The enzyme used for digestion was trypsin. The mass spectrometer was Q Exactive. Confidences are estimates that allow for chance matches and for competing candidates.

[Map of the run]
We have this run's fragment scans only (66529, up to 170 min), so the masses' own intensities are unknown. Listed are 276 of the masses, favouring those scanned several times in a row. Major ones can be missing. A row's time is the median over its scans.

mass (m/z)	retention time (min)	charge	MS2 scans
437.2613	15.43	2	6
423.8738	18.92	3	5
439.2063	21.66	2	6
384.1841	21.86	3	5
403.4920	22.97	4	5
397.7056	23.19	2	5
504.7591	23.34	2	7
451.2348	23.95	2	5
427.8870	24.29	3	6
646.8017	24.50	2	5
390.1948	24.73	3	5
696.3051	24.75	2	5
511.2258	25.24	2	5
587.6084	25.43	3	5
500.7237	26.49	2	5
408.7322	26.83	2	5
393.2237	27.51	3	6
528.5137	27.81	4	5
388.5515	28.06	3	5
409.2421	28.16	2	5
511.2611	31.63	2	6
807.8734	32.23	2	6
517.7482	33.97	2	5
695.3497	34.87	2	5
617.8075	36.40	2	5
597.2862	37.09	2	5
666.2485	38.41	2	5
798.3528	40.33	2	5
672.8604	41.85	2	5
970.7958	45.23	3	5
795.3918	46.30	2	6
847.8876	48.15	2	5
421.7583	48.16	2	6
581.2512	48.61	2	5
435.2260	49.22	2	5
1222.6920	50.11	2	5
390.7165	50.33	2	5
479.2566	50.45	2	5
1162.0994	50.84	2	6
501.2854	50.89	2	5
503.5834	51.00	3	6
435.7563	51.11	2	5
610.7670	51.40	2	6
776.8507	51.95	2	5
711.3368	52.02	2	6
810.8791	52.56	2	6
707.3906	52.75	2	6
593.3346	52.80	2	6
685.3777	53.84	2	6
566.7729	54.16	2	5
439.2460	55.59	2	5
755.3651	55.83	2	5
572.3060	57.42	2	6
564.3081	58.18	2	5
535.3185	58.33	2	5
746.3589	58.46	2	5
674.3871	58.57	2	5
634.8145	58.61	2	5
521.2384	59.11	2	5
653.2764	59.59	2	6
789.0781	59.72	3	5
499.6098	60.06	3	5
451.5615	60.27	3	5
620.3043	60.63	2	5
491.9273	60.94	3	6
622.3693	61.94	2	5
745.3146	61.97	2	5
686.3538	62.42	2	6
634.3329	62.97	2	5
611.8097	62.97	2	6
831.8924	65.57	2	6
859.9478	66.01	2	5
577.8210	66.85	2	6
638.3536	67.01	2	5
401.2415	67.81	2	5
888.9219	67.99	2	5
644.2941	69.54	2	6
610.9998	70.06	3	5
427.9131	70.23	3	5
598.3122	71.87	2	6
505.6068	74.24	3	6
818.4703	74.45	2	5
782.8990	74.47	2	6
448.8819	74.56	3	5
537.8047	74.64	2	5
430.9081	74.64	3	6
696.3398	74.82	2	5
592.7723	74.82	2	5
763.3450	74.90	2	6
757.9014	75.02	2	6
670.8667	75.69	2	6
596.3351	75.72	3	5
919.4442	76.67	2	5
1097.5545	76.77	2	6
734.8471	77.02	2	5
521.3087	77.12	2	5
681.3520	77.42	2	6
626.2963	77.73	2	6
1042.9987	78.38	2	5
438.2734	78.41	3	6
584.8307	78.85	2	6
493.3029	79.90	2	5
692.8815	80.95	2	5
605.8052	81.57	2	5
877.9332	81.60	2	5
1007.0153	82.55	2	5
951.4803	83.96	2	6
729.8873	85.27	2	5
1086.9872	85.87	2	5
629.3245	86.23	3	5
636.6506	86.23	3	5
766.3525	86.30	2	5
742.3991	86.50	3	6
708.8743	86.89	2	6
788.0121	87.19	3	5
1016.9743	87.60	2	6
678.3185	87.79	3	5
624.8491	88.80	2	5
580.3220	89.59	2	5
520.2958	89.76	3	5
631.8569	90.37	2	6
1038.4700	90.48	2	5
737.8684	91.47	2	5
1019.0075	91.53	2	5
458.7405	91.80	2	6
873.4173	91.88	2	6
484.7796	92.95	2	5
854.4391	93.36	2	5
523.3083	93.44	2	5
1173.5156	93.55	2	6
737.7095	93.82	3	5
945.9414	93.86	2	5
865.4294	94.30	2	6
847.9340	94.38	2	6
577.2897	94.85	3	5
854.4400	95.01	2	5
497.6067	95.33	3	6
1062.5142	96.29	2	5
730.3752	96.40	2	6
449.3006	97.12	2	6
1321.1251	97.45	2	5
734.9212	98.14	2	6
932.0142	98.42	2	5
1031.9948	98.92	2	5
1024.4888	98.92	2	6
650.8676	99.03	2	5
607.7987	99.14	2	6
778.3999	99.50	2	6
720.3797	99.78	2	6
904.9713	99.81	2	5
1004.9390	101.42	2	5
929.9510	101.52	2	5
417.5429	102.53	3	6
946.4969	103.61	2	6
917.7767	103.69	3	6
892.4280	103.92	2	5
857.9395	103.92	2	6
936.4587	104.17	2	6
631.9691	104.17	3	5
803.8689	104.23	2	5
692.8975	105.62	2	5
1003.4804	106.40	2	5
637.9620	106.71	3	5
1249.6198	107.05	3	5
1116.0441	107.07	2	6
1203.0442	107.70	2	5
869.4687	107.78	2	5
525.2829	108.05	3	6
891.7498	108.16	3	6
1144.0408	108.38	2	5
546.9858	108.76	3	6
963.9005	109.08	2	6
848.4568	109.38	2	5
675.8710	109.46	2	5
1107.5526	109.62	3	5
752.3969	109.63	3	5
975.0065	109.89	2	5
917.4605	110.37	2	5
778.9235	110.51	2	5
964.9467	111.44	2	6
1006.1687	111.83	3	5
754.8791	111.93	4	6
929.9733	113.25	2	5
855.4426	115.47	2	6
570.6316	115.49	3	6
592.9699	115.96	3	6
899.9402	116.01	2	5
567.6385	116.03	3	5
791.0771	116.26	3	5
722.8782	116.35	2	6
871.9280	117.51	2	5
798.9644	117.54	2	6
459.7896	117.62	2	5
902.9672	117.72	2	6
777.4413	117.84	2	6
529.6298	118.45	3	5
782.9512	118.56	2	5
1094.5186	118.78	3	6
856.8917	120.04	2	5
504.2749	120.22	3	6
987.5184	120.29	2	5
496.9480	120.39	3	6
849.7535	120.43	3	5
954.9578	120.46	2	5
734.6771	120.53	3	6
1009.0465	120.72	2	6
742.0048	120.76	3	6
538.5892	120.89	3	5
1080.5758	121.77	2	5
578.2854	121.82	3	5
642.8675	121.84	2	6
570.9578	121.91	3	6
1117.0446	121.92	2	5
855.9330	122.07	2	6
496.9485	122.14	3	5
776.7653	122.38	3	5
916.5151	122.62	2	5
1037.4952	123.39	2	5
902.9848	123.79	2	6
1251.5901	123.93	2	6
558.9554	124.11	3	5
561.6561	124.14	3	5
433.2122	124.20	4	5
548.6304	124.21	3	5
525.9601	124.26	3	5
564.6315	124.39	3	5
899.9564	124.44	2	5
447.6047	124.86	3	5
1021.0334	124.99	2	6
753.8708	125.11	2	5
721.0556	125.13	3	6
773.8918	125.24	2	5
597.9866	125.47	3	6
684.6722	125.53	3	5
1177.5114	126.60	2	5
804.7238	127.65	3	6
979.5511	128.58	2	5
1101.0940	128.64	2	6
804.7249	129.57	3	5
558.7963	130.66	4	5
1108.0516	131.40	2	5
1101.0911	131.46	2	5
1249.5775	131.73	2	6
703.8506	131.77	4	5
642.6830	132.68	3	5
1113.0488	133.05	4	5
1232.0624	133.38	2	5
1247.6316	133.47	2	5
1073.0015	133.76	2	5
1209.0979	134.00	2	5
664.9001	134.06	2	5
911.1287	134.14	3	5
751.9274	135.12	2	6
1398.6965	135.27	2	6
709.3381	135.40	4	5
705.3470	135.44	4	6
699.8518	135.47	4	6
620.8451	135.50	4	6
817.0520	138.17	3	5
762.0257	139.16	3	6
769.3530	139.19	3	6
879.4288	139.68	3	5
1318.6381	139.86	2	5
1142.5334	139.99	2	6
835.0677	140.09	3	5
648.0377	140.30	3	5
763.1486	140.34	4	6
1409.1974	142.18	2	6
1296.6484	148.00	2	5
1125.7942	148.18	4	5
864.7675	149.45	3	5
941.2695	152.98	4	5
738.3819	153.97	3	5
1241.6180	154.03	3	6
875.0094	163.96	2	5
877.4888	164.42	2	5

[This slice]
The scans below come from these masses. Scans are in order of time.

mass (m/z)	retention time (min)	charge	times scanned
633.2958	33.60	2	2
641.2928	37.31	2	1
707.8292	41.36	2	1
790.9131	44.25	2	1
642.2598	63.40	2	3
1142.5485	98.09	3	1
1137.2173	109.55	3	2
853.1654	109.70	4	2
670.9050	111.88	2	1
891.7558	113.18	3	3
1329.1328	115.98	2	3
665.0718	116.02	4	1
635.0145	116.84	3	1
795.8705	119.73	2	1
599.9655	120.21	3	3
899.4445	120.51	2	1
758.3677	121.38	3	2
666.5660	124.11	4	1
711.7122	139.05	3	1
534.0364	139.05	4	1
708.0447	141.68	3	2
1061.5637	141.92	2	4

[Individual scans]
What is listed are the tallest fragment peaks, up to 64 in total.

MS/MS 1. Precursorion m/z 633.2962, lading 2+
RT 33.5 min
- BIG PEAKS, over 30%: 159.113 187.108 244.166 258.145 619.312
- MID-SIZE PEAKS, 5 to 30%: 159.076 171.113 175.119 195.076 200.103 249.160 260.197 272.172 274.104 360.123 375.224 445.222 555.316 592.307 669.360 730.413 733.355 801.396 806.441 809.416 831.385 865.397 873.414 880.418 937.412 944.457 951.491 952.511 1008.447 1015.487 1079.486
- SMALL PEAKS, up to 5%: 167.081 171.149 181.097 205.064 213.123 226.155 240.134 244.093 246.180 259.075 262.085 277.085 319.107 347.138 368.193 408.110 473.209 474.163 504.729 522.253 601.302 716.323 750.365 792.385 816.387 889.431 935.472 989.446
Rank 1: SVAAGM[Oxidation]NPM[Oxidation]DLK (near certain)
Explained peaks: 159.113 is a2 | 171.113 is internal VA | 187.108 is b2 | 200.103 is internal AAG | 205.064 is internal GM[Oxidation] | 240.134 is b3-H2O | 258.145 is b3 | 260.197 is y2 | 262.085 is internal M[Oxidation]N | 319.107 is internal GM[Oxidation]N | 347.138 is internal AAGM[Oxidation] | 360.123 is internal PM[Oxidation]D | 368.193 is b5-H2O | 375.224 is y3 | 473.209 is internal PM[Oxidation]DL | 474.163 is internal NPM[Oxidation]D | 504.729 is y9^2 | 555.316 is y5-CH4SO | 601.302 is y5-H2O | 619.312 is y5 | 669.360 is y6-CH4SO | 716.323 is y6-NH3 | 733.355 is y6 | 816.387 is y7-CH4SO | 873.414 is y8-CH4SO | 937.412 is y8 | 944.457 is y9-CH4SO | 1008.447 is y9 | 1015.487 is y10-CH4SO | 1079.486 is y10

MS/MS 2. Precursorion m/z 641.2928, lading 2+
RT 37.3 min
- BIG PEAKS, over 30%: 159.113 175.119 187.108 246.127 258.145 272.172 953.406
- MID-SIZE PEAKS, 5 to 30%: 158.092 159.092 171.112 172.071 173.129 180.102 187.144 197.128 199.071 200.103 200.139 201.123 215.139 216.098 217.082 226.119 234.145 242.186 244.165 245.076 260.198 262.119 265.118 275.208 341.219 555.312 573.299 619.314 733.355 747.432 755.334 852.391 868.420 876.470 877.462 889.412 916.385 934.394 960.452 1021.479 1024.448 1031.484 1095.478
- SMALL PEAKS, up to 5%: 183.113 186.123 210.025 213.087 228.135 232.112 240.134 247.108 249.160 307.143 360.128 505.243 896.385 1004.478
Relative to scan 1, the neutral mass is about 15.99 Da heavier. Shared peaks include scan 1's b2, b3, y2, y5 and y6. Moved by the same mass: scan 1's y8 to 953.406, y9 to 1024.448, y10 to 1095.478.
Rank 1: SVAAGM[Dioxidation]NPM[Oxidation]DLK (likely) or SVAAGM[Dioxidation]NP[Oxidation]MDLK (long shot)
Explained peaks (top candidate): 159.113 is a2 | 187.108 is b2 | 200.103 is internal AAG | 240.134 is b3-H2O | 242.186 is y2-H2O | 258.145 is b3 | 260.198 is y2 | 555.312 is y5-CH4SO | 619.314 is y5 | 733.355 is y6 | 889.412 is y8-CH4SO | 896.385 is y7 | 953.406 is y8 | 960.452 is y9-CH4SO | 1024.448 is y9 | 1031.484 is y10-CH4SO | 1095.478 is y10

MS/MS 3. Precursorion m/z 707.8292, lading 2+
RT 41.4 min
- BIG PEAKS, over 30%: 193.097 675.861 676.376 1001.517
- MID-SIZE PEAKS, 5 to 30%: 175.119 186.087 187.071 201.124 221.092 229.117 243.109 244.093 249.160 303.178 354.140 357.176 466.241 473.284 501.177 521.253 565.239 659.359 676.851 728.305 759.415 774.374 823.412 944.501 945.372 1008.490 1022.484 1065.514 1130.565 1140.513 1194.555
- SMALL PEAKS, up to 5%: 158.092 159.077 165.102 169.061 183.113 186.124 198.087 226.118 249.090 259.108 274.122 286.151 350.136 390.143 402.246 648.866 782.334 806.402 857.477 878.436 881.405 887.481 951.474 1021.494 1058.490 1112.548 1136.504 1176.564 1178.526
Rank 1: GYEGGQM[Oxidation]PLYQR (near certain)
Explained peaks: 158.092 is y1-NH3 | 159.077 is internal EG-CO | 169.061 is internal EG-H2O | 175.119 is y1 | 186.087 is internal GQ | 187.071 is internal EG | 193.097 is a2 | 221.092 is b2 | 243.109 is internal GGQ | 244.093 is internal EGG | 286.151 is y2-NH3 | 303.178 is y2 | 350.136 is b3 | 390.143 is internal GGQM[Oxidation] | 466.241 is y3 | 676.376 is y5 | 759.415 is y6-CH4SO | 823.412 is y6 | 944.501 is y8-CH4SO | 951.474 is y7 | 1001.517 is y9-CH4SO | 1008.490 is y8 | 1065.514 is y9 | 1130.565 is y10-CH4SO | 1194.555 is y10

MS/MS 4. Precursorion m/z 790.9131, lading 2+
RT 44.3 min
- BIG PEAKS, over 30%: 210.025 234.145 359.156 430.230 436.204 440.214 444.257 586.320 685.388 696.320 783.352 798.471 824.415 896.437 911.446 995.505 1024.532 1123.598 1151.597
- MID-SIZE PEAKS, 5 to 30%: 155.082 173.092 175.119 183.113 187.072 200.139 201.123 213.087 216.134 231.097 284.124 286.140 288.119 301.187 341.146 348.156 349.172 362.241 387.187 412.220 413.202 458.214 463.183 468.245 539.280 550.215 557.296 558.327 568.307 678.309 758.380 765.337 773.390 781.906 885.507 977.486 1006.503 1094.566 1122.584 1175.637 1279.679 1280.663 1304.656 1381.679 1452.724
Rank 1: KATEGVVISPYSDSK (near certain)
Explained peaks: 155.082 is internal AT-H2O | 173.092 is internal AT | 183.113 is b2-NH3 | 187.072 is internal EG | 200.139 is b2 | 201.123 is internal IS | 213.087 is internal TE-H2O | 216.134 is y2-H2O | 231.097 is internal TE | 234.145 is y2 | 286.140 is internal EGV | 288.119 is internal TEG | 301.187 is b3 | 348.156 is internal SPY | 349.172 is y3 | 359.156 is internal ATEG | 387.187 is internal TEGV | 412.220 is b4-H2O | 413.202 is b4-NH3 | 430.230 is b4 | 436.204 is y4 | 463.183 is internal PYSD | 539.280 is y10-NH3^2 | 550.215 is internal PYSDS | 558.327 is a6 | 568.307 is b6-H2O | 586.320 is b6 | 678.309 is y6-H2O | 685.388 is b7 | 696.320 is y6 | 765.337 is y7-H2O | 781.906 is precursor-H2O^2 | 783.352 is y7 | 798.471 is b8 | 885.507 is b9 | 896.437 is y8 | 977.486 is y9-H2O | 995.505 is y9 | 1094.566 is y10 | 1151.597 is y11 | 1381.679 is y13 | 1452.724 is y14

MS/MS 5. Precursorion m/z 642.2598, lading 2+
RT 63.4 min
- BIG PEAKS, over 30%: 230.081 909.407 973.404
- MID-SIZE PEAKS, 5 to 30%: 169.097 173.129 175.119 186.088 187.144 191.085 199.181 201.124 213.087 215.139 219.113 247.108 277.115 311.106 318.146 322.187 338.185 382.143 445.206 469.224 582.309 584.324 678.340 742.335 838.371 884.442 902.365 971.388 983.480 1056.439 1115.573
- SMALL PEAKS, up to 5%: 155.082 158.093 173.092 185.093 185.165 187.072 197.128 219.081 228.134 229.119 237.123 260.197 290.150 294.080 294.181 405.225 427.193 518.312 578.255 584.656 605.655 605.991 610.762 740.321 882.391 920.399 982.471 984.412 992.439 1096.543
Rank 1: YM[Oxidation]AC[Carbamidomethyl]C[Carbamidomethyl]LM[Oxidation]FR (near certain)
Explained peaks: 158.093 is y1-NH3 | 175.119 is y1 | 247.108 is b2-CH4SO | 311.106 is b2 | 318.146 is b3-CH4SO | 322.187 is y2 | 382.143 is b3 | 405.225 is y3-CH4SO | 469.224 is y3 | 518.312 is y4-CH4SO | 582.309 is y4 | 678.340 is y5-CH4SO | 742.335 is y5 | 838.371 is y6-CH4SO | 902.365 is y6 | 909.407 is y7-CH4SO | 973.404 is y7 | 1056.439 is y8-CH4SO

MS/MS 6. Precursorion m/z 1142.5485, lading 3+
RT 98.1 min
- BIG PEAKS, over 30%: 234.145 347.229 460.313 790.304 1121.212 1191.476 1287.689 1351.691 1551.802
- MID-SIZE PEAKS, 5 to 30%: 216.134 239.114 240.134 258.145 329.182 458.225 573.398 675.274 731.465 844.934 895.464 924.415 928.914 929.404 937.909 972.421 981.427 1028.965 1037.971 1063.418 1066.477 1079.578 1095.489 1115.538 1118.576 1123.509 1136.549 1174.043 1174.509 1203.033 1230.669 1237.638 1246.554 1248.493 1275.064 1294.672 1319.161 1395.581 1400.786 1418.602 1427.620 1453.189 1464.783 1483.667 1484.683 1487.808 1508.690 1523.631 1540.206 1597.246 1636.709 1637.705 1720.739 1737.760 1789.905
Rank 1: KEAEGC[Carbamidomethyl]DC[Carbamidomethyl]LQGFQITHSLGGGTGSGM[Oxidation]GTLLISK (near certain)
Explained peaks: 216.134 is y2-H2O | 234.145 is y2 | 239.114 is internal TH | 240.134 is b2-H2O | 258.145 is b2 | 329.182 is b3 | 347.229 is y3 | 458.225 is b4 | 460.313 is y4 | 573.398 is y5 | 675.274 is b6 | 731.465 is y7 | 790.304 is b7 | 844.934 is y18^2 | 895.464 is y19^2 | 928.914 is b16-H2O^2 | 929.404 is b16-NH3^2 | 937.909 is b16^2 | 972.421 is b17-H2O^2 | 981.427 is b17^2 | 1028.965 is b18-H2O^2 | 1037.971 is b18^2 | 1063.418 is b9 | 1066.477 is b19^2 | 1079.578 is y11 | 1121.212 is precursor-CH4SO^3 | 1123.509 is b21^2 | 1136.549 is precursor-H2O^3 | 1174.043 is b22^2 | 1191.476 is b10 | 1230.669 is y14-CH4SO | 1237.638 is y13 | 1248.493 is b11 | 1287.689 is y15-CH4SO | 1294.672 is y14 | 1351.691 is y15 | 1395.581 is b12 | 1418.602 is b28-NH3^2 | 1464.783 is y16 | 1483.667 is b29^2 | 1484.683 is y29^2 | 1487.808 is y17-CH4SO | 1523.631 is b13 | 1540.206 is b30^2 | 1551.802 is y17 | 1636.709 is b14 | 1637.705 is b14 iso1 | 1720.739 is b15-NH3 | 1737.760 is b15 | 1789.905 is y19

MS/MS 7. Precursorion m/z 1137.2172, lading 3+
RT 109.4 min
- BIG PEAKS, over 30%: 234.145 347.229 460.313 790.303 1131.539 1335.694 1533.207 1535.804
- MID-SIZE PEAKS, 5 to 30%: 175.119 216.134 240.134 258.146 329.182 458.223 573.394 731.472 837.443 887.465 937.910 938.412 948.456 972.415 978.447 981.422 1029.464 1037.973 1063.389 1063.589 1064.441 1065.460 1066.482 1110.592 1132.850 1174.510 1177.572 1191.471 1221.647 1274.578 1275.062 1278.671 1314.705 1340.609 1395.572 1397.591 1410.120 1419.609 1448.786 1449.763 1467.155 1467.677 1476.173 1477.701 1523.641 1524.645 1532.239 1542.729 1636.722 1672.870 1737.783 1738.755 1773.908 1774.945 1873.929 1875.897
Compared with scan 6, this peptide measures about 15.99 Da lighter. Recurring here: scan 6's b17^2, b18^2, b19^2, y2, y3, y4, y5 and y7. Moved by the same mass: that scan's y11 to 1063.589, y13 to 1221.647, y14 to 1278.671, y15 to 1335.694, y16 to 1448.786.
Rank 1: KEAEGC[Carbamidomethyl]DC[Carbamidomethyl]LQGFQITHSLGGGTGSGMGTLLISK (near certain)
Explained peaks: 216.134 is y2-H2O | 234.145 is y2 | 240.134 is b2-H2O | 258.146 is b2 | 329.182 is b3 | 347.229 is y3 | 458.223 is b4 | 460.313 is y4 | 573.394 is y5 | 731.472 is y7 | 790.303 is b7 | 887.465 is y19^2 | 937.910 is b16^2 | 938.412 is b16^2 iso1 | 972.415 is b17-H2O^2 | 981.422 is b17^2 | 1029.464 is b18-NH3^2 | 1037.973 is b18^2 | 1063.589 is y11 | 1066.482 is b19^2 | 1131.539 is precursor-NH3^3 | 1191.471 is b10 | 1221.647 is y13 | 1274.578 is b25^2 | 1278.671 is y14 | 1335.694 is y15 | 1395.572 is b12 | 1410.120 is b28-H2O^2 | 1448.786 is y16 | 1467.155 is b29-NH3^2 | 1467.677 is y29-H2O^2 | 1523.641 is b13 | 1524.645 is b13 iso1 | 1532.239 is y30-H2O^2 | 1535.804 is y17 | 1636.722 is b14 | 1672.870 is y18 | 1737.783 is b15 | 1773.908 is y19

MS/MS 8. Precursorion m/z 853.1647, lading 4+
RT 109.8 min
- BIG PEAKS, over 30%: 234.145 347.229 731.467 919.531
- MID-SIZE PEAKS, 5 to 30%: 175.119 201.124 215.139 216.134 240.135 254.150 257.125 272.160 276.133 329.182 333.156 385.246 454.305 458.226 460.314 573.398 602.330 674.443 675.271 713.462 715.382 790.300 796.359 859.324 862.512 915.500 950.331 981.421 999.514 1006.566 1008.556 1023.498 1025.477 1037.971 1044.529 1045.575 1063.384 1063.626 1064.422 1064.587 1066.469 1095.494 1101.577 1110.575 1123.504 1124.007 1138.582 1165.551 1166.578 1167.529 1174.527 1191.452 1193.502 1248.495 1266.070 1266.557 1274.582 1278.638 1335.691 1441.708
Same neutral mass as scan 7, in a different charge state and at about the same time. The peaks in common include that scan's b19^2, b25^2, y2, y3, y4, y5, y7 and y15.
Rank 1: KEAEGC[Carbamidomethyl]DC[Carbamidomethyl]LQGFQITHSLGGGTGSGMGTLLISK (near certain)
Explained peaks: 201.124 is internal SL | 215.139 is internal IT | 216.134 is y2-H2O | 234.145 is y2 | 240.135 is b2-H2O | 254.150 is internal GTL-H2O | 272.160 is internal GTL | 276.133 is internal FQ | 329.182 is b3 | 333.156 is internal QGF | 347.229 is y3 | 385.246 is internal GTLL | 458.226 is b4 | 460.314 is y4 | 573.398 is y5 | 602.330 is y13-H2O^2 | 674.443 is y6 | 675.271 is b6 | 713.462 is y7-H2O | 731.467 is y7 | 790.300 is b7 | 862.512 is y8 | 919.531 is y9 | 950.331 is b8 | 981.421 is b17^2 | 999.514 is y21-NH3^2 | 1006.566 is y10 | 1037.971 is b18^2 | 1045.575 is y11-H2O | 1066.469 is b19^2 | 1101.577 is y23-NH3^2 | 1123.504 is b21^2 | 1124.007 is b21^2 iso1 | 1248.495 is b11 | 1266.070 is b25-NH3^2 | 1274.582 is b25^2 | 1335.691 is y15

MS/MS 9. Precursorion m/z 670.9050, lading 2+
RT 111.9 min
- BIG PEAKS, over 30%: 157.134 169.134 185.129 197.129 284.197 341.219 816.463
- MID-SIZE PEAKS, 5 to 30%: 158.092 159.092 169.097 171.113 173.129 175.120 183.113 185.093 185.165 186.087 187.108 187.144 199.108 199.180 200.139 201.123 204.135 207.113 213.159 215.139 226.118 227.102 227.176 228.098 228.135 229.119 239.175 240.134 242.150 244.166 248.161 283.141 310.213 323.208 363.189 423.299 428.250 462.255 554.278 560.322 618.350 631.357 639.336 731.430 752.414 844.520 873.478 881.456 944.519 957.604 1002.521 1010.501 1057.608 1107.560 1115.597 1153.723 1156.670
Rank 1: IAVLQFQLSPPK (near certain)
Explained peaks: 157.134 is a2 | 185.129 is b2 | 244.166 is y2 | 284.197 is b3 | 323.208 is y3-H2O | 341.219 is y3 | 428.250 is y4 | 816.463 is y7 | 944.519 is y8 | 1057.608 is y9 | 1156.670 is y10

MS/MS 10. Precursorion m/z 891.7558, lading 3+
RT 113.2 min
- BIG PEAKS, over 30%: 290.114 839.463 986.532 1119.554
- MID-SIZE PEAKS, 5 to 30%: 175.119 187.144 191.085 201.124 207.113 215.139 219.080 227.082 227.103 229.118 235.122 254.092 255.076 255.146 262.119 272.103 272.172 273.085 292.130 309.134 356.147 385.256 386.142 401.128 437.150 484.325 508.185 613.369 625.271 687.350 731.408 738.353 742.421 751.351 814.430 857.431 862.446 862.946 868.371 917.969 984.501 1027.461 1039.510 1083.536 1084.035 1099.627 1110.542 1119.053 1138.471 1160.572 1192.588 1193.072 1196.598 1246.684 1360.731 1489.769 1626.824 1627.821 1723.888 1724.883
Rank 1: SW[Oxidation]M[Oxidation]AAQDQPHENFIFPEEVLPR (likely)
Explained peaks: 175.119 is y1 | 191.085 is internal M[Oxidation]A-CO | 201.124 is internal EV-CO | 219.080 is internal M[Oxidation]A | 227.103 is internal PE | 229.118 is internal EV | 255.146 is y2-NH3 | 262.119 is a2 | 272.103 is b2-H2O | 272.172 is y2 | 290.114 is b2 | 356.147 is internal PEE | 385.256 is y3 | 437.150 is b3 | 484.325 is y4 | 508.185 is b4 | 613.369 is y5 | 625.271 is internal PHENF | 839.463 is y7 | 862.446 is y14^2 | 862.946 is y14^2 iso1 | 917.969 is y15-NH3^2 | 986.532 is y8 | 1039.510 is y17-NH3^2 | 1083.536 is y18^2 | 1084.035 is y18^2 iso1 | 1110.542 is y19-NH3^2 | 1119.053 is y19^2 | 1246.684 is y10 | 1360.731 is y11 | 1489.769 is y12 | 1626.824 is y13 | 1627.821 is y13 iso1 | 1723.888 is y14 | 1724.883 is y14 iso1

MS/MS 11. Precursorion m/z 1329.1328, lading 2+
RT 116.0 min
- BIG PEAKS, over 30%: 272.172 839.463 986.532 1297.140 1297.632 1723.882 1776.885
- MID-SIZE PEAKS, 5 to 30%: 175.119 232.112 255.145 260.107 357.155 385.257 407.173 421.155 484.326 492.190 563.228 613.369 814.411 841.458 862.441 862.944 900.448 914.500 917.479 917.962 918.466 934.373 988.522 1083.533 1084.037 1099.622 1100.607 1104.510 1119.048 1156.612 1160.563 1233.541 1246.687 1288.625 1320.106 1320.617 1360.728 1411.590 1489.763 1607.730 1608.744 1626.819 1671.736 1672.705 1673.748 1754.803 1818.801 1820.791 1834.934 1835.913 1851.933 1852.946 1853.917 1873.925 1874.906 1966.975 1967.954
Rank 1: SWM[Oxidation]AAQDQPHENFIFPEEVLPR (near certain)
Explained peaks: 175.119 is y1 | 255.145 is y2-NH3 | 272.172 is y2 | 357.155 is b3-CH4SO | 385.257 is y3 | 421.155 is b3 | 484.326 is y4 | 492.190 is b4 | 563.228 is b5 | 613.369 is y5 | 839.463 is y7 | 862.441 is y14^2 | 862.944 is y14^2 iso1 | 917.479 is y15-H2O^2 | 917.962 is y15-NH3^2 | 918.466 is y15-NH3^2 iso1 | 934.373 is b8 | 986.532 is y8 | 1083.533 is y18^2 | 1084.037 is y18^2 iso1 | 1099.622 is y9 | 1119.048 is y19^2 | 1233.541 is b21-NH3^2 | 1246.687 is y10 | 1320.106 is precursor-H2O^2 | 1320.617 is precursor-NH3^2 | 1360.728 is y11 | 1411.590 is b12 | 1489.763 is y12 | 1607.730 is b14-CH4SO | 1608.744 is b14-CH4SO iso1 | 1626.819 is y13 | 1671.736 is b14 | 1723.882 is y14 | 1754.803 is b15-CH4SO | 1818.801 is b15 | 1834.934 is y15-NH3 | 1851.933 is y15 | 1852.946 is y15 iso1 | 1966.975 is y16

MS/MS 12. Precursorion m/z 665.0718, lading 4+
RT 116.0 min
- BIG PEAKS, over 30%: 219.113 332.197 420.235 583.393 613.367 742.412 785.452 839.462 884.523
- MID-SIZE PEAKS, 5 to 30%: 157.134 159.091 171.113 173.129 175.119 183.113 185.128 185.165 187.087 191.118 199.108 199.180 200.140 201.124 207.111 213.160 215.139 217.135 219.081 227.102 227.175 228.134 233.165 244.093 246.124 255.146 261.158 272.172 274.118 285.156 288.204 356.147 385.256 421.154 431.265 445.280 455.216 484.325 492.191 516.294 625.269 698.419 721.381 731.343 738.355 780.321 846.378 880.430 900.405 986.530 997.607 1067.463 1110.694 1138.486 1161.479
Same neutral mass as scan 11, at another charge and at about the same time. Recurring here: that scan's b4, y1, y2, y3, y4, y5, y7 and y8.
Rank 1: SWM[Oxidation]AAQDQPHENFIFPEEVLPR (near certain)
Explained peaks: 159.091 is imm W | 175.119 is y1 | 246.124 is a2 | 255.146 is y2-NH3 | 272.172 is y2 | 274.118 is b2 | 356.147 is internal PEE | 385.256 is y3 | 420.235 is y7^2 | 421.154 is b3 | 455.216 is internal PEEV | 484.325 is y4 | 492.191 is b4 | 613.367 is y5 | 625.269 is internal PHENF | 738.355 is internal PHENFI | 742.412 is y6 | 839.462 is y7 | 986.530 is y8

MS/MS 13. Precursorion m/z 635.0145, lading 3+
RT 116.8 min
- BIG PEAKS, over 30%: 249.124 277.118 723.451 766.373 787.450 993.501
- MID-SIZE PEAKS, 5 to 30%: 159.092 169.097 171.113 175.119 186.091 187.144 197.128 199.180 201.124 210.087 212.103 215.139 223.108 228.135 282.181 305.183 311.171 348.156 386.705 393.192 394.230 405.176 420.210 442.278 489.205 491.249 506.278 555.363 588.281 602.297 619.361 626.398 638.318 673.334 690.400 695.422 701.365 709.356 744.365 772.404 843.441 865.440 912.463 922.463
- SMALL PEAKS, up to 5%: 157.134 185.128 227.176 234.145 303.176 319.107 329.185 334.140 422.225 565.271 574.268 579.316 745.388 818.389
Rank 1: VAVC[Carbamidomethyl]SALAASSVPALLM[Oxidation]AR (near certain)
Explained peaks: 171.113 is b2 | 175.119 is y1 | 282.181 is internal PAL | 319.107 is internal C[Carbamidomethyl]SA | 393.192 is y3 | 394.230 is y7^2 | 442.278 is y4-CH4SO | 506.278 is y4 | 555.363 is y5-CH4SO | 588.281 is b6 | 619.361 is y5 | 626.398 is y6-CH4SO | 690.400 is y6 | 701.365 is b7 | 723.451 is y7-CH4SO | 772.404 is b8 | 787.450 is y7 | 843.441 is b9 | 912.463 is b10-H2O

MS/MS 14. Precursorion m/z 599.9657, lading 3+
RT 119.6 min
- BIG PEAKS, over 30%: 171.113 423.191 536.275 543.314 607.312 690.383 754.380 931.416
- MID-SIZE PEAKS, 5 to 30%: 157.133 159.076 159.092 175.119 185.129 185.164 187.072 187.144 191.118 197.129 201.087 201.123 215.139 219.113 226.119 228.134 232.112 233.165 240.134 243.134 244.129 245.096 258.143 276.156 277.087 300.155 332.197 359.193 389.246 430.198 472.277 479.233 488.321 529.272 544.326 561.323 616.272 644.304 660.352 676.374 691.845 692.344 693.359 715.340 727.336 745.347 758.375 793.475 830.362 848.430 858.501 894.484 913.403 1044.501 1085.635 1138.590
Rank 1: GEDKWVDTIFALM[Oxidation]EK (near certain)
Explained peaks: 157.133 is internal AL-CO | 159.076 is a2 | 159.092 is imm W | 185.129 is internal AL | 187.072 is b2 | 187.144 is internal TI-CO | 191.118 is internal FA-CO | 197.129 is internal TI-H2O | 215.139 is internal TI | 219.113 is internal FA | 244.129 is internal DK | 258.143 is y2-H2O | 276.156 is y2 | 277.087 is internal M[Oxidation]E | 332.197 is internal IFA | 359.193 is y3-CH4SO | 423.191 is y3 | 430.198 is b4 | 472.277 is y4-CH4SO | 479.233 is internal FALM[Oxidation] | 536.275 is y4 | 543.314 is y5-CH4SO | 607.312 is y5 | 616.272 is b5 | 690.383 is y6-CH4SO | 715.340 is b6 | 754.380 is y6 | 830.362 is b7 | 913.403 is b8-H2O | 931.416 is b8 | 1044.501 is b9

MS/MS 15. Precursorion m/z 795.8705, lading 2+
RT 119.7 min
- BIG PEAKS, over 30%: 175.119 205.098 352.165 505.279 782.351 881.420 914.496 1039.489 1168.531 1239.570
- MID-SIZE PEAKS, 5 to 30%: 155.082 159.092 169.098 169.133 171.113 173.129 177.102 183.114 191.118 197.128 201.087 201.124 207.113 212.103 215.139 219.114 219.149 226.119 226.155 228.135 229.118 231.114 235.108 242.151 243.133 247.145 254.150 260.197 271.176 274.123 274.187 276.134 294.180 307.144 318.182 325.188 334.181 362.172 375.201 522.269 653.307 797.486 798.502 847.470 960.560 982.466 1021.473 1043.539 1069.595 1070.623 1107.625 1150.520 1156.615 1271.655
Rank 1: FGFAEGTVEMFAER (near certain)
Explained peaks: 173.129 is internal TV-CO | 175.119 is y1 | 177.102 is a2 | 183.114 is internal TV-H2O | 191.118 is internal FA-CO | 201.087 is internal AE | 201.124 is internal TV | 205.098 is b2 | 219.114 is internal FA | 229.118 is internal VE | 276.134 is internal GFA | 352.165 is b3 | 375.201 is y3 | 522.269 is y4 | 653.307 is y5 | 782.351 is y6 | 881.420 is y7 | 982.466 is y8 | 1021.473 is y9-H2O | 1039.489 is y9 | 1150.520 is y10-H2O | 1168.531 is y10 | 1239.570 is y11

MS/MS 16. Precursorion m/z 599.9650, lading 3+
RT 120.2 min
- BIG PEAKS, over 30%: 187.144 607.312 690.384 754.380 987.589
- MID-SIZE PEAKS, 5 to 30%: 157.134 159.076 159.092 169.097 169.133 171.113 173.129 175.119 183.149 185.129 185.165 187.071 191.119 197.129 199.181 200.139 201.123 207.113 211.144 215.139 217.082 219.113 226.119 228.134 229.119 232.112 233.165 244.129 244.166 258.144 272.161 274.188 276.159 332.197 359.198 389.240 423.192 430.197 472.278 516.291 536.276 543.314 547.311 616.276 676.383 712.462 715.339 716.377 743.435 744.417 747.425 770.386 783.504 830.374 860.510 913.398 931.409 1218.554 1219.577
The same precursor as scan 14. Shared peaks include scan 14's b6, b7, b8, y2, y3, y4, y5 and y6.
Rank 1: GEDKWVDTIFALM[Oxidation]EK (near certain)
Explained peaks: 159.076 is a2 | 159.092 is imm W | 187.071 is b2 | 258.144 is y2-H2O | 276.159 is y2 | 332.197 is internal IFA | 423.192 is y3 | 430.197 is b4 | 472.278 is y4-CH4SO | 536.276 is y4 | 543.314 is y5-CH4SO | 607.312 is y5 | 616.276 is b5 | 690.384 is y6-CH4SO | 715.339 is b6 | 754.380 is y6 | 830.374 is b7 | 913.398 is b8-H2O | 931.409 is b8

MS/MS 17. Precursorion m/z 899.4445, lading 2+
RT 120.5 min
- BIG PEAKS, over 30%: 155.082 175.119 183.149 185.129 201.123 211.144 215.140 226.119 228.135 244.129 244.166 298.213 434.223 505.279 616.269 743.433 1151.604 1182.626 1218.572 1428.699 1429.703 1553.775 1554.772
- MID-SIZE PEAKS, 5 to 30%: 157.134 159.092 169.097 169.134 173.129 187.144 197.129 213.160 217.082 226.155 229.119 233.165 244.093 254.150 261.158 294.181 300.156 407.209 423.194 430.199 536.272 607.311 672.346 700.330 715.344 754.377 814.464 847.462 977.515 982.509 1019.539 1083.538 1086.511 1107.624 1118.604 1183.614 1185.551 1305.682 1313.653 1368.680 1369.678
Same neutral mass as scan 14, in a different charge state. Recurring here: that scan's b4, b5, b6, y3, y4, y5 and y6.
Rank 1: GEDKWVDTIFALM[Oxidation]EK (very likely)
Explained peaks: 159.092 is imm W | 423.194 is y3 | 430.199 is b4 | 536.272 is y4 | 607.311 is y5 | 616.269 is b5 | 715.344 is b6 | 754.377 is y6 | 1019.539 is y9-CH4SO | 1083.538 is y9 | 1118.604 is y10-CH4SO | 1182.626 is y10 | 1368.680 is y11 | 1369.678 is y11 iso1

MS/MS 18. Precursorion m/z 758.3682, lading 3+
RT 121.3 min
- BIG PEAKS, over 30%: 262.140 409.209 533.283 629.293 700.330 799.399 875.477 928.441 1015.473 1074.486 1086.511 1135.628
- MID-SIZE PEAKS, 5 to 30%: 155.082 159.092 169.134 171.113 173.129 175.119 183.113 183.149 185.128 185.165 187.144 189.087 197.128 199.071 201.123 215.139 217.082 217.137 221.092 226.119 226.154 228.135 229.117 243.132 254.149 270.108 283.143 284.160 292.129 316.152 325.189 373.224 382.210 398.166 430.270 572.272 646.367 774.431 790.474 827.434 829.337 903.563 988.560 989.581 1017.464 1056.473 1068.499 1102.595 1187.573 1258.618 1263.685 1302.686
Rank 1: KLSTPQGDCSGLASEVAGYFDK (near certain)
Explained peaks: 171.113 is internal GL | 173.129 is internal LS-CO | 183.113 is internal LS-H2O | 185.128 is internal LA | 189.087 is internal ST | 199.071 is internal SE-H2O | 201.123 is internal LS | 217.082 is internal SE | 221.092 is internal GY | 226.119 is internal PQ | 228.135 is internal VAG | 229.117 is internal EV | 262.140 is y2 | 283.143 is internal PQG | 292.129 is internal AGY | 316.152 is internal SEV | 398.166 is internal PQGD | 409.209 is y3 | 430.270 is b4 | 572.272 is y4 | 629.293 is y5 | 700.330 is y6 | 799.399 is y7 | 827.434 is b8 | 928.441 is y8 | 1015.473 is y9 | 1017.464 is b10 | 1056.473 is b11-H2O | 1068.499 is y10-H2O | 1074.486 is b11 | 1086.511 is y10 | 1187.573 is b12 | 1258.618 is b13

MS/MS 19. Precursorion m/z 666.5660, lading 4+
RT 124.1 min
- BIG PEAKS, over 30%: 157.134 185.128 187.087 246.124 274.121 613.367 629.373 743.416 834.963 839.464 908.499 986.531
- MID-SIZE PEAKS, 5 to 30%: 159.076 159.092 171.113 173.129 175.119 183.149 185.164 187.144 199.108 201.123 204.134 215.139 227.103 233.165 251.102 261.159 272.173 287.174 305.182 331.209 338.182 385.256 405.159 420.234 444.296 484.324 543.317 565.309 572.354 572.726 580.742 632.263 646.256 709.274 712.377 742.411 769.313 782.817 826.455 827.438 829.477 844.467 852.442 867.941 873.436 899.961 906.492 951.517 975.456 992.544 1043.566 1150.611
Relative to scan 12, this peptide measures about 5.98 Da heavier. Shared peaks include scan 12's y2, y3, y4, y5, y6, y7, y7^2 and y8.
Rank 1: SWMAAQDQPHENFIFPEEVLPR and a sodium ion in place of a proton (+21.982 Da), position not fixed by the fragments (very likely)
Explained peaks: 159.092 is imm W | 175.119 is y1 | 246.124 is a2 | 272.173 is y2 | 274.121 is b2 | 385.256 is y3 | 405.159 is b3 | 420.234 is y7^2 | 484.324 is y4 | 613.367 is y5 | 742.411 is y6 | 782.817 is b13^2 | 839.464 is y7 | 873.436 is y14^2 | 986.531 is y8

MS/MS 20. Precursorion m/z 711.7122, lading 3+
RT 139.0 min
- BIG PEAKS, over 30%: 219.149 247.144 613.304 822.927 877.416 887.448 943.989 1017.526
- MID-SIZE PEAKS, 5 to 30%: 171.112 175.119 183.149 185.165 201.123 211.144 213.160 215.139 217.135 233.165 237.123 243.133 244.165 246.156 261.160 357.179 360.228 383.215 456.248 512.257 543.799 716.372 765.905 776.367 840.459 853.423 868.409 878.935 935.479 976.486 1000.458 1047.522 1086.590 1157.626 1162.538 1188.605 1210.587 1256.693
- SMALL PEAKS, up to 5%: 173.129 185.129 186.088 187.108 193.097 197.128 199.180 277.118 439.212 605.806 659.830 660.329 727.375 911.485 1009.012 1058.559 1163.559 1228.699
Rank 1: VFLENVIRDAVTYTEHAR (near certain)
Explained peaks: 171.112 is internal AV | 173.129 is internal VT-CO | 175.119 is y1 | 185.165 is internal VI-CO | 201.123 is internal VT | 213.160 is internal VI | 215.139 is internal LE-CO | 219.149 is a2 | 233.165 is internal FL-CO | 243.133 is internal LE | 246.156 is y2 | 247.144 is b2 | 261.160 is internal FL | 357.179 is internal LEN | 360.228 is b3 | 383.215 is y3 | 439.212 is y7^2 | 456.248 is internal LENV | 512.257 is y4 | 543.799 is b9^2 | 613.304 is y5 | 659.830 is y11^2 | 660.329 is y11^2 iso1 | 716.372 is y12^2 | 765.905 is y13^2 | 776.367 is y6 | 822.927 is y14^2 | 877.416 is y7 | 878.935 is y15-NH3^2 | 887.448 is y15^2 | 935.479 is b16-H2O^2 | 943.989 is y16^2 | 976.486 is y8 | 1009.012 is y17-NH3^2 | 1017.526 is y17^2 | 1047.522 is y9 | 1086.590 is b9 | 1157.626 is b10 | 1162.538 is y10 | 1228.699 is a11 | 1256.693 is b11

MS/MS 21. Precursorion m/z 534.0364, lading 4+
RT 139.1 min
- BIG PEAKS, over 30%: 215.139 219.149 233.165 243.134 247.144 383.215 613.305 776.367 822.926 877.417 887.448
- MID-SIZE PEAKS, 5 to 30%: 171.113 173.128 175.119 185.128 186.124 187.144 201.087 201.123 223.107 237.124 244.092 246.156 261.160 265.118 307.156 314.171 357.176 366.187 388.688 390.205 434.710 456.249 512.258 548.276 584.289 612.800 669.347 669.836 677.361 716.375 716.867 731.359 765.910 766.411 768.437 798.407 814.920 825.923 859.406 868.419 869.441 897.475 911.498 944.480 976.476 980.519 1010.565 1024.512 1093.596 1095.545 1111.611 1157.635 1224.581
Same neutral mass as scan 20, at another charge and at about the same time. The peaks in common include scan 20's y5, y6, y7, y8, y12^2, y13^2, y14^2 and y15^2.
Rank 1: VFLENVIRDAVTYTEHAR (near certain)
Explained peaks: 171.113 is internal AV | 173.128 is internal VT-CO | 175.119 is y1 | 201.123 is internal VT | 215.139 is internal LE-CO | 219.149 is a2 | 233.165 is internal FL-CO | 237.124 is internal TY-CO | 243.134 is internal LE | 244.092 is internal EN | 246.156 is y2 | 247.144 is b2 | 261.160 is internal FL | 265.118 is internal TY | 307.156 is y5^2 | 357.176 is internal LEN | 366.187 is y3-NH3 | 383.215 is y3 | 388.688 is y6^2 | 390.205 is internal FLE | 456.249 is internal LENV | 512.258 is y4 | 613.305 is y5 | 716.375 is y12^2 | 765.910 is y13^2 | 766.411 is y13^2 iso1 | 776.367 is y6 | 822.926 is y14^2 | 859.406 is y7-H2O | 877.417 is y7 | 887.448 is y15^2 | 944.480 is b16^2 | 976.476 is y8 | 1157.635 is b10

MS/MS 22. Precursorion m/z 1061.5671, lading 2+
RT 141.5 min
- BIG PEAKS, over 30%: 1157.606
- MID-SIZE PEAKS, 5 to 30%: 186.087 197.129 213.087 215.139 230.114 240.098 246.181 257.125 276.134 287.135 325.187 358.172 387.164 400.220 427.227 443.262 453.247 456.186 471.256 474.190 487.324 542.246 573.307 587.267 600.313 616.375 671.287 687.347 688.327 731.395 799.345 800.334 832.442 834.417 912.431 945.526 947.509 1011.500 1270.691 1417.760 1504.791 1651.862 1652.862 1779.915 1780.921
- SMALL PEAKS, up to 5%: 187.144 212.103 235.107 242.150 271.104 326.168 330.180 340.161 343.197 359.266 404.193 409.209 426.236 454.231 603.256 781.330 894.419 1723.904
Rank 1: LTQGAFSFLPDLTDEQIVK (near certain)
Explained peaks: 186.087 is internal QG | 187.144 is a2 | 197.129 is b2-H2O | 212.103 is internal TQ-H2O | 213.087 is internal PD | 215.139 is b2 | 230.114 is internal TQ | 235.107 is internal FS | 242.150 is internal QI | 246.181 is y2 | 257.125 is internal QGA | 276.134 is internal GAF | 287.135 is internal TQG | 325.187 is b3-H2O | 326.168 is b3-NH3 | 343.197 is b3 | 358.172 is internal TQGA | 359.266 is y3 | 400.220 is b4 | 404.193 is internal QGAF | 443.262 is a5 | 453.247 is b5-H2O | 454.231 is b5-NH3 | 471.256 is b5 | 487.324 is y4 | 542.246 is internal PDLTD | 600.313 is b6-H2O | 671.287 is internal PDLTDE | 687.347 is b7-H2O | 688.327 is b7-NH3 | 731.395 is y6 | 832.442 is y7 | 834.417 is b8-H2O | 945.526 is y8 | 1157.606 is y10 | 1270.691 is y11 | 1417.760 is y12 | 1504.791 is y13 | 1651.862 is y14 | 1652.862 is y14 iso1 | 1779.915 is y16 | 1780.921 is y16 iso1

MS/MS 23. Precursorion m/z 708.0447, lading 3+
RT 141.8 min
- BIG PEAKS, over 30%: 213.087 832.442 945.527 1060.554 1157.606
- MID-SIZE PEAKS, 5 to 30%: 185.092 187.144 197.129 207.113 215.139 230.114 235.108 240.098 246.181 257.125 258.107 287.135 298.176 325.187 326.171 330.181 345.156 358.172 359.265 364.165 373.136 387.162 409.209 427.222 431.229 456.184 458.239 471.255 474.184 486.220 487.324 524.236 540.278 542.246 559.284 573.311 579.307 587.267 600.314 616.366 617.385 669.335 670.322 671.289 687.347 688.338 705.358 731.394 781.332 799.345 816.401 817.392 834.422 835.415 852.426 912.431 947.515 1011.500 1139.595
Same neutral mass as scan 22, at another charge and at about the same time. The peaks in common include scan 22's b5, y2, y3, y4, y6, y7, y8 and y10.
Rank 1: LTQGAFSFLPDLTDEQIVK (near certain)
Explained peaks: 185.092 is internal PD-CO | 187.144 is a2 | 197.129 is b2-H2O | 207.113 is internal FS-CO | 213.087 is internal PD | 215.139 is b2 | 230.114 is internal TQ | 235.108 is internal FS | 240.098 is internal EQ-H2O | 246.181 is y2 | 257.125 is internal QGA | 258.107 is internal EQ | 287.135 is internal TQG | 325.187 is b3-H2O | 326.171 is b3-NH3 | 358.172 is internal TQGA | 359.265 is y3 | 373.136 is internal DEQ | 427.222 is internal PDLT | 471.255 is b5 | 474.184 is internal TDEQ | 486.220 is internal DEQI | 487.324 is y4 | 542.246 is internal PDLTD | 579.307 is y10^2 | 600.314 is b6-H2O | 616.366 is y5 | 671.289 is internal PDLTDE | 687.347 is b7-H2O | 688.338 is b7-NH3 | 705.358 is b7 | 731.394 is y6 | 832.442 is y7 | 834.422 is b8-H2O | 852.426 is b8 | 945.527 is y8 | 1060.554 is y9 | 1139.595 is y10-H2O | 1157.606 is y10

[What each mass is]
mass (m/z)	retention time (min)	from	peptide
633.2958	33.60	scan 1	SVAAGM[Oxidation]NPM[Oxidation]DLK
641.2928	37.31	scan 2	SVAAGM[Dioxidation]NPM[Oxidation]DLK (site uncertain)
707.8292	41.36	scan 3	GYEGGQM[Oxidation]PLYQR
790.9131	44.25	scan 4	KATEGVVISPYSDSK
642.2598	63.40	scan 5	YM[Oxidation]AC[Carbamidomethyl]C[Carbamidomethyl]LM[Oxidation]FR
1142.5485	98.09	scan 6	KEAEGC[Carbamidomethyl]DC[Carbamidomethyl]LQGFQITHSLGGGTGSGM[Oxidation]GTLLISK
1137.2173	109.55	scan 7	KEAEGC[Carbamidomethyl]DC[Carbamidomethyl]LQGFQITHSLGGGTGSGMGTLLISK
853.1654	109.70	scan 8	KEAEGC[Carbamidomethyl]DC[Carbamidomethyl]LQGFQITHSLGGGTGSGMGTLLISK
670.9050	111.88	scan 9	IAVLQFQLSPPK
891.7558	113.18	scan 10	SW[Oxidation]M[Oxidation]AAQDQPHENFIFPEEVLPR (uncertain)
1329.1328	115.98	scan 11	SWM[Oxidation]AAQDQPHENFIFPEEVLPR
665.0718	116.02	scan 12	SWM[Oxidation]AAQDQPHENFIFPEEVLPR
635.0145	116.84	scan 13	VAVC[Carbamidomethyl]SALAASSVPALLM[Oxidation]AR
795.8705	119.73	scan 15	FGFAEGTVEMFAER
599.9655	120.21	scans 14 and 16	GEDKWVDTIFALM[Oxidation]EK
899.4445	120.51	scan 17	GEDKWVDTIFALM[Oxidation]EK
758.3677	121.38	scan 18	KLSTPQGDCSGLASEVAGYFDK
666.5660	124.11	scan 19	SWMAAQDQPHENFIFPEEVLPR with a sodium ion in place of a proton (+21.982 Da); the site is not settled
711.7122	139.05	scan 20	VFLENVIRDAVTYTEHAR
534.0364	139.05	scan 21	VFLENVIRDAVTYTEHAR
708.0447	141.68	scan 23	LTQGAFSFLPDLTDEQIVK
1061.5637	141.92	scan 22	LTQGAFSFLPDLTDEQIVK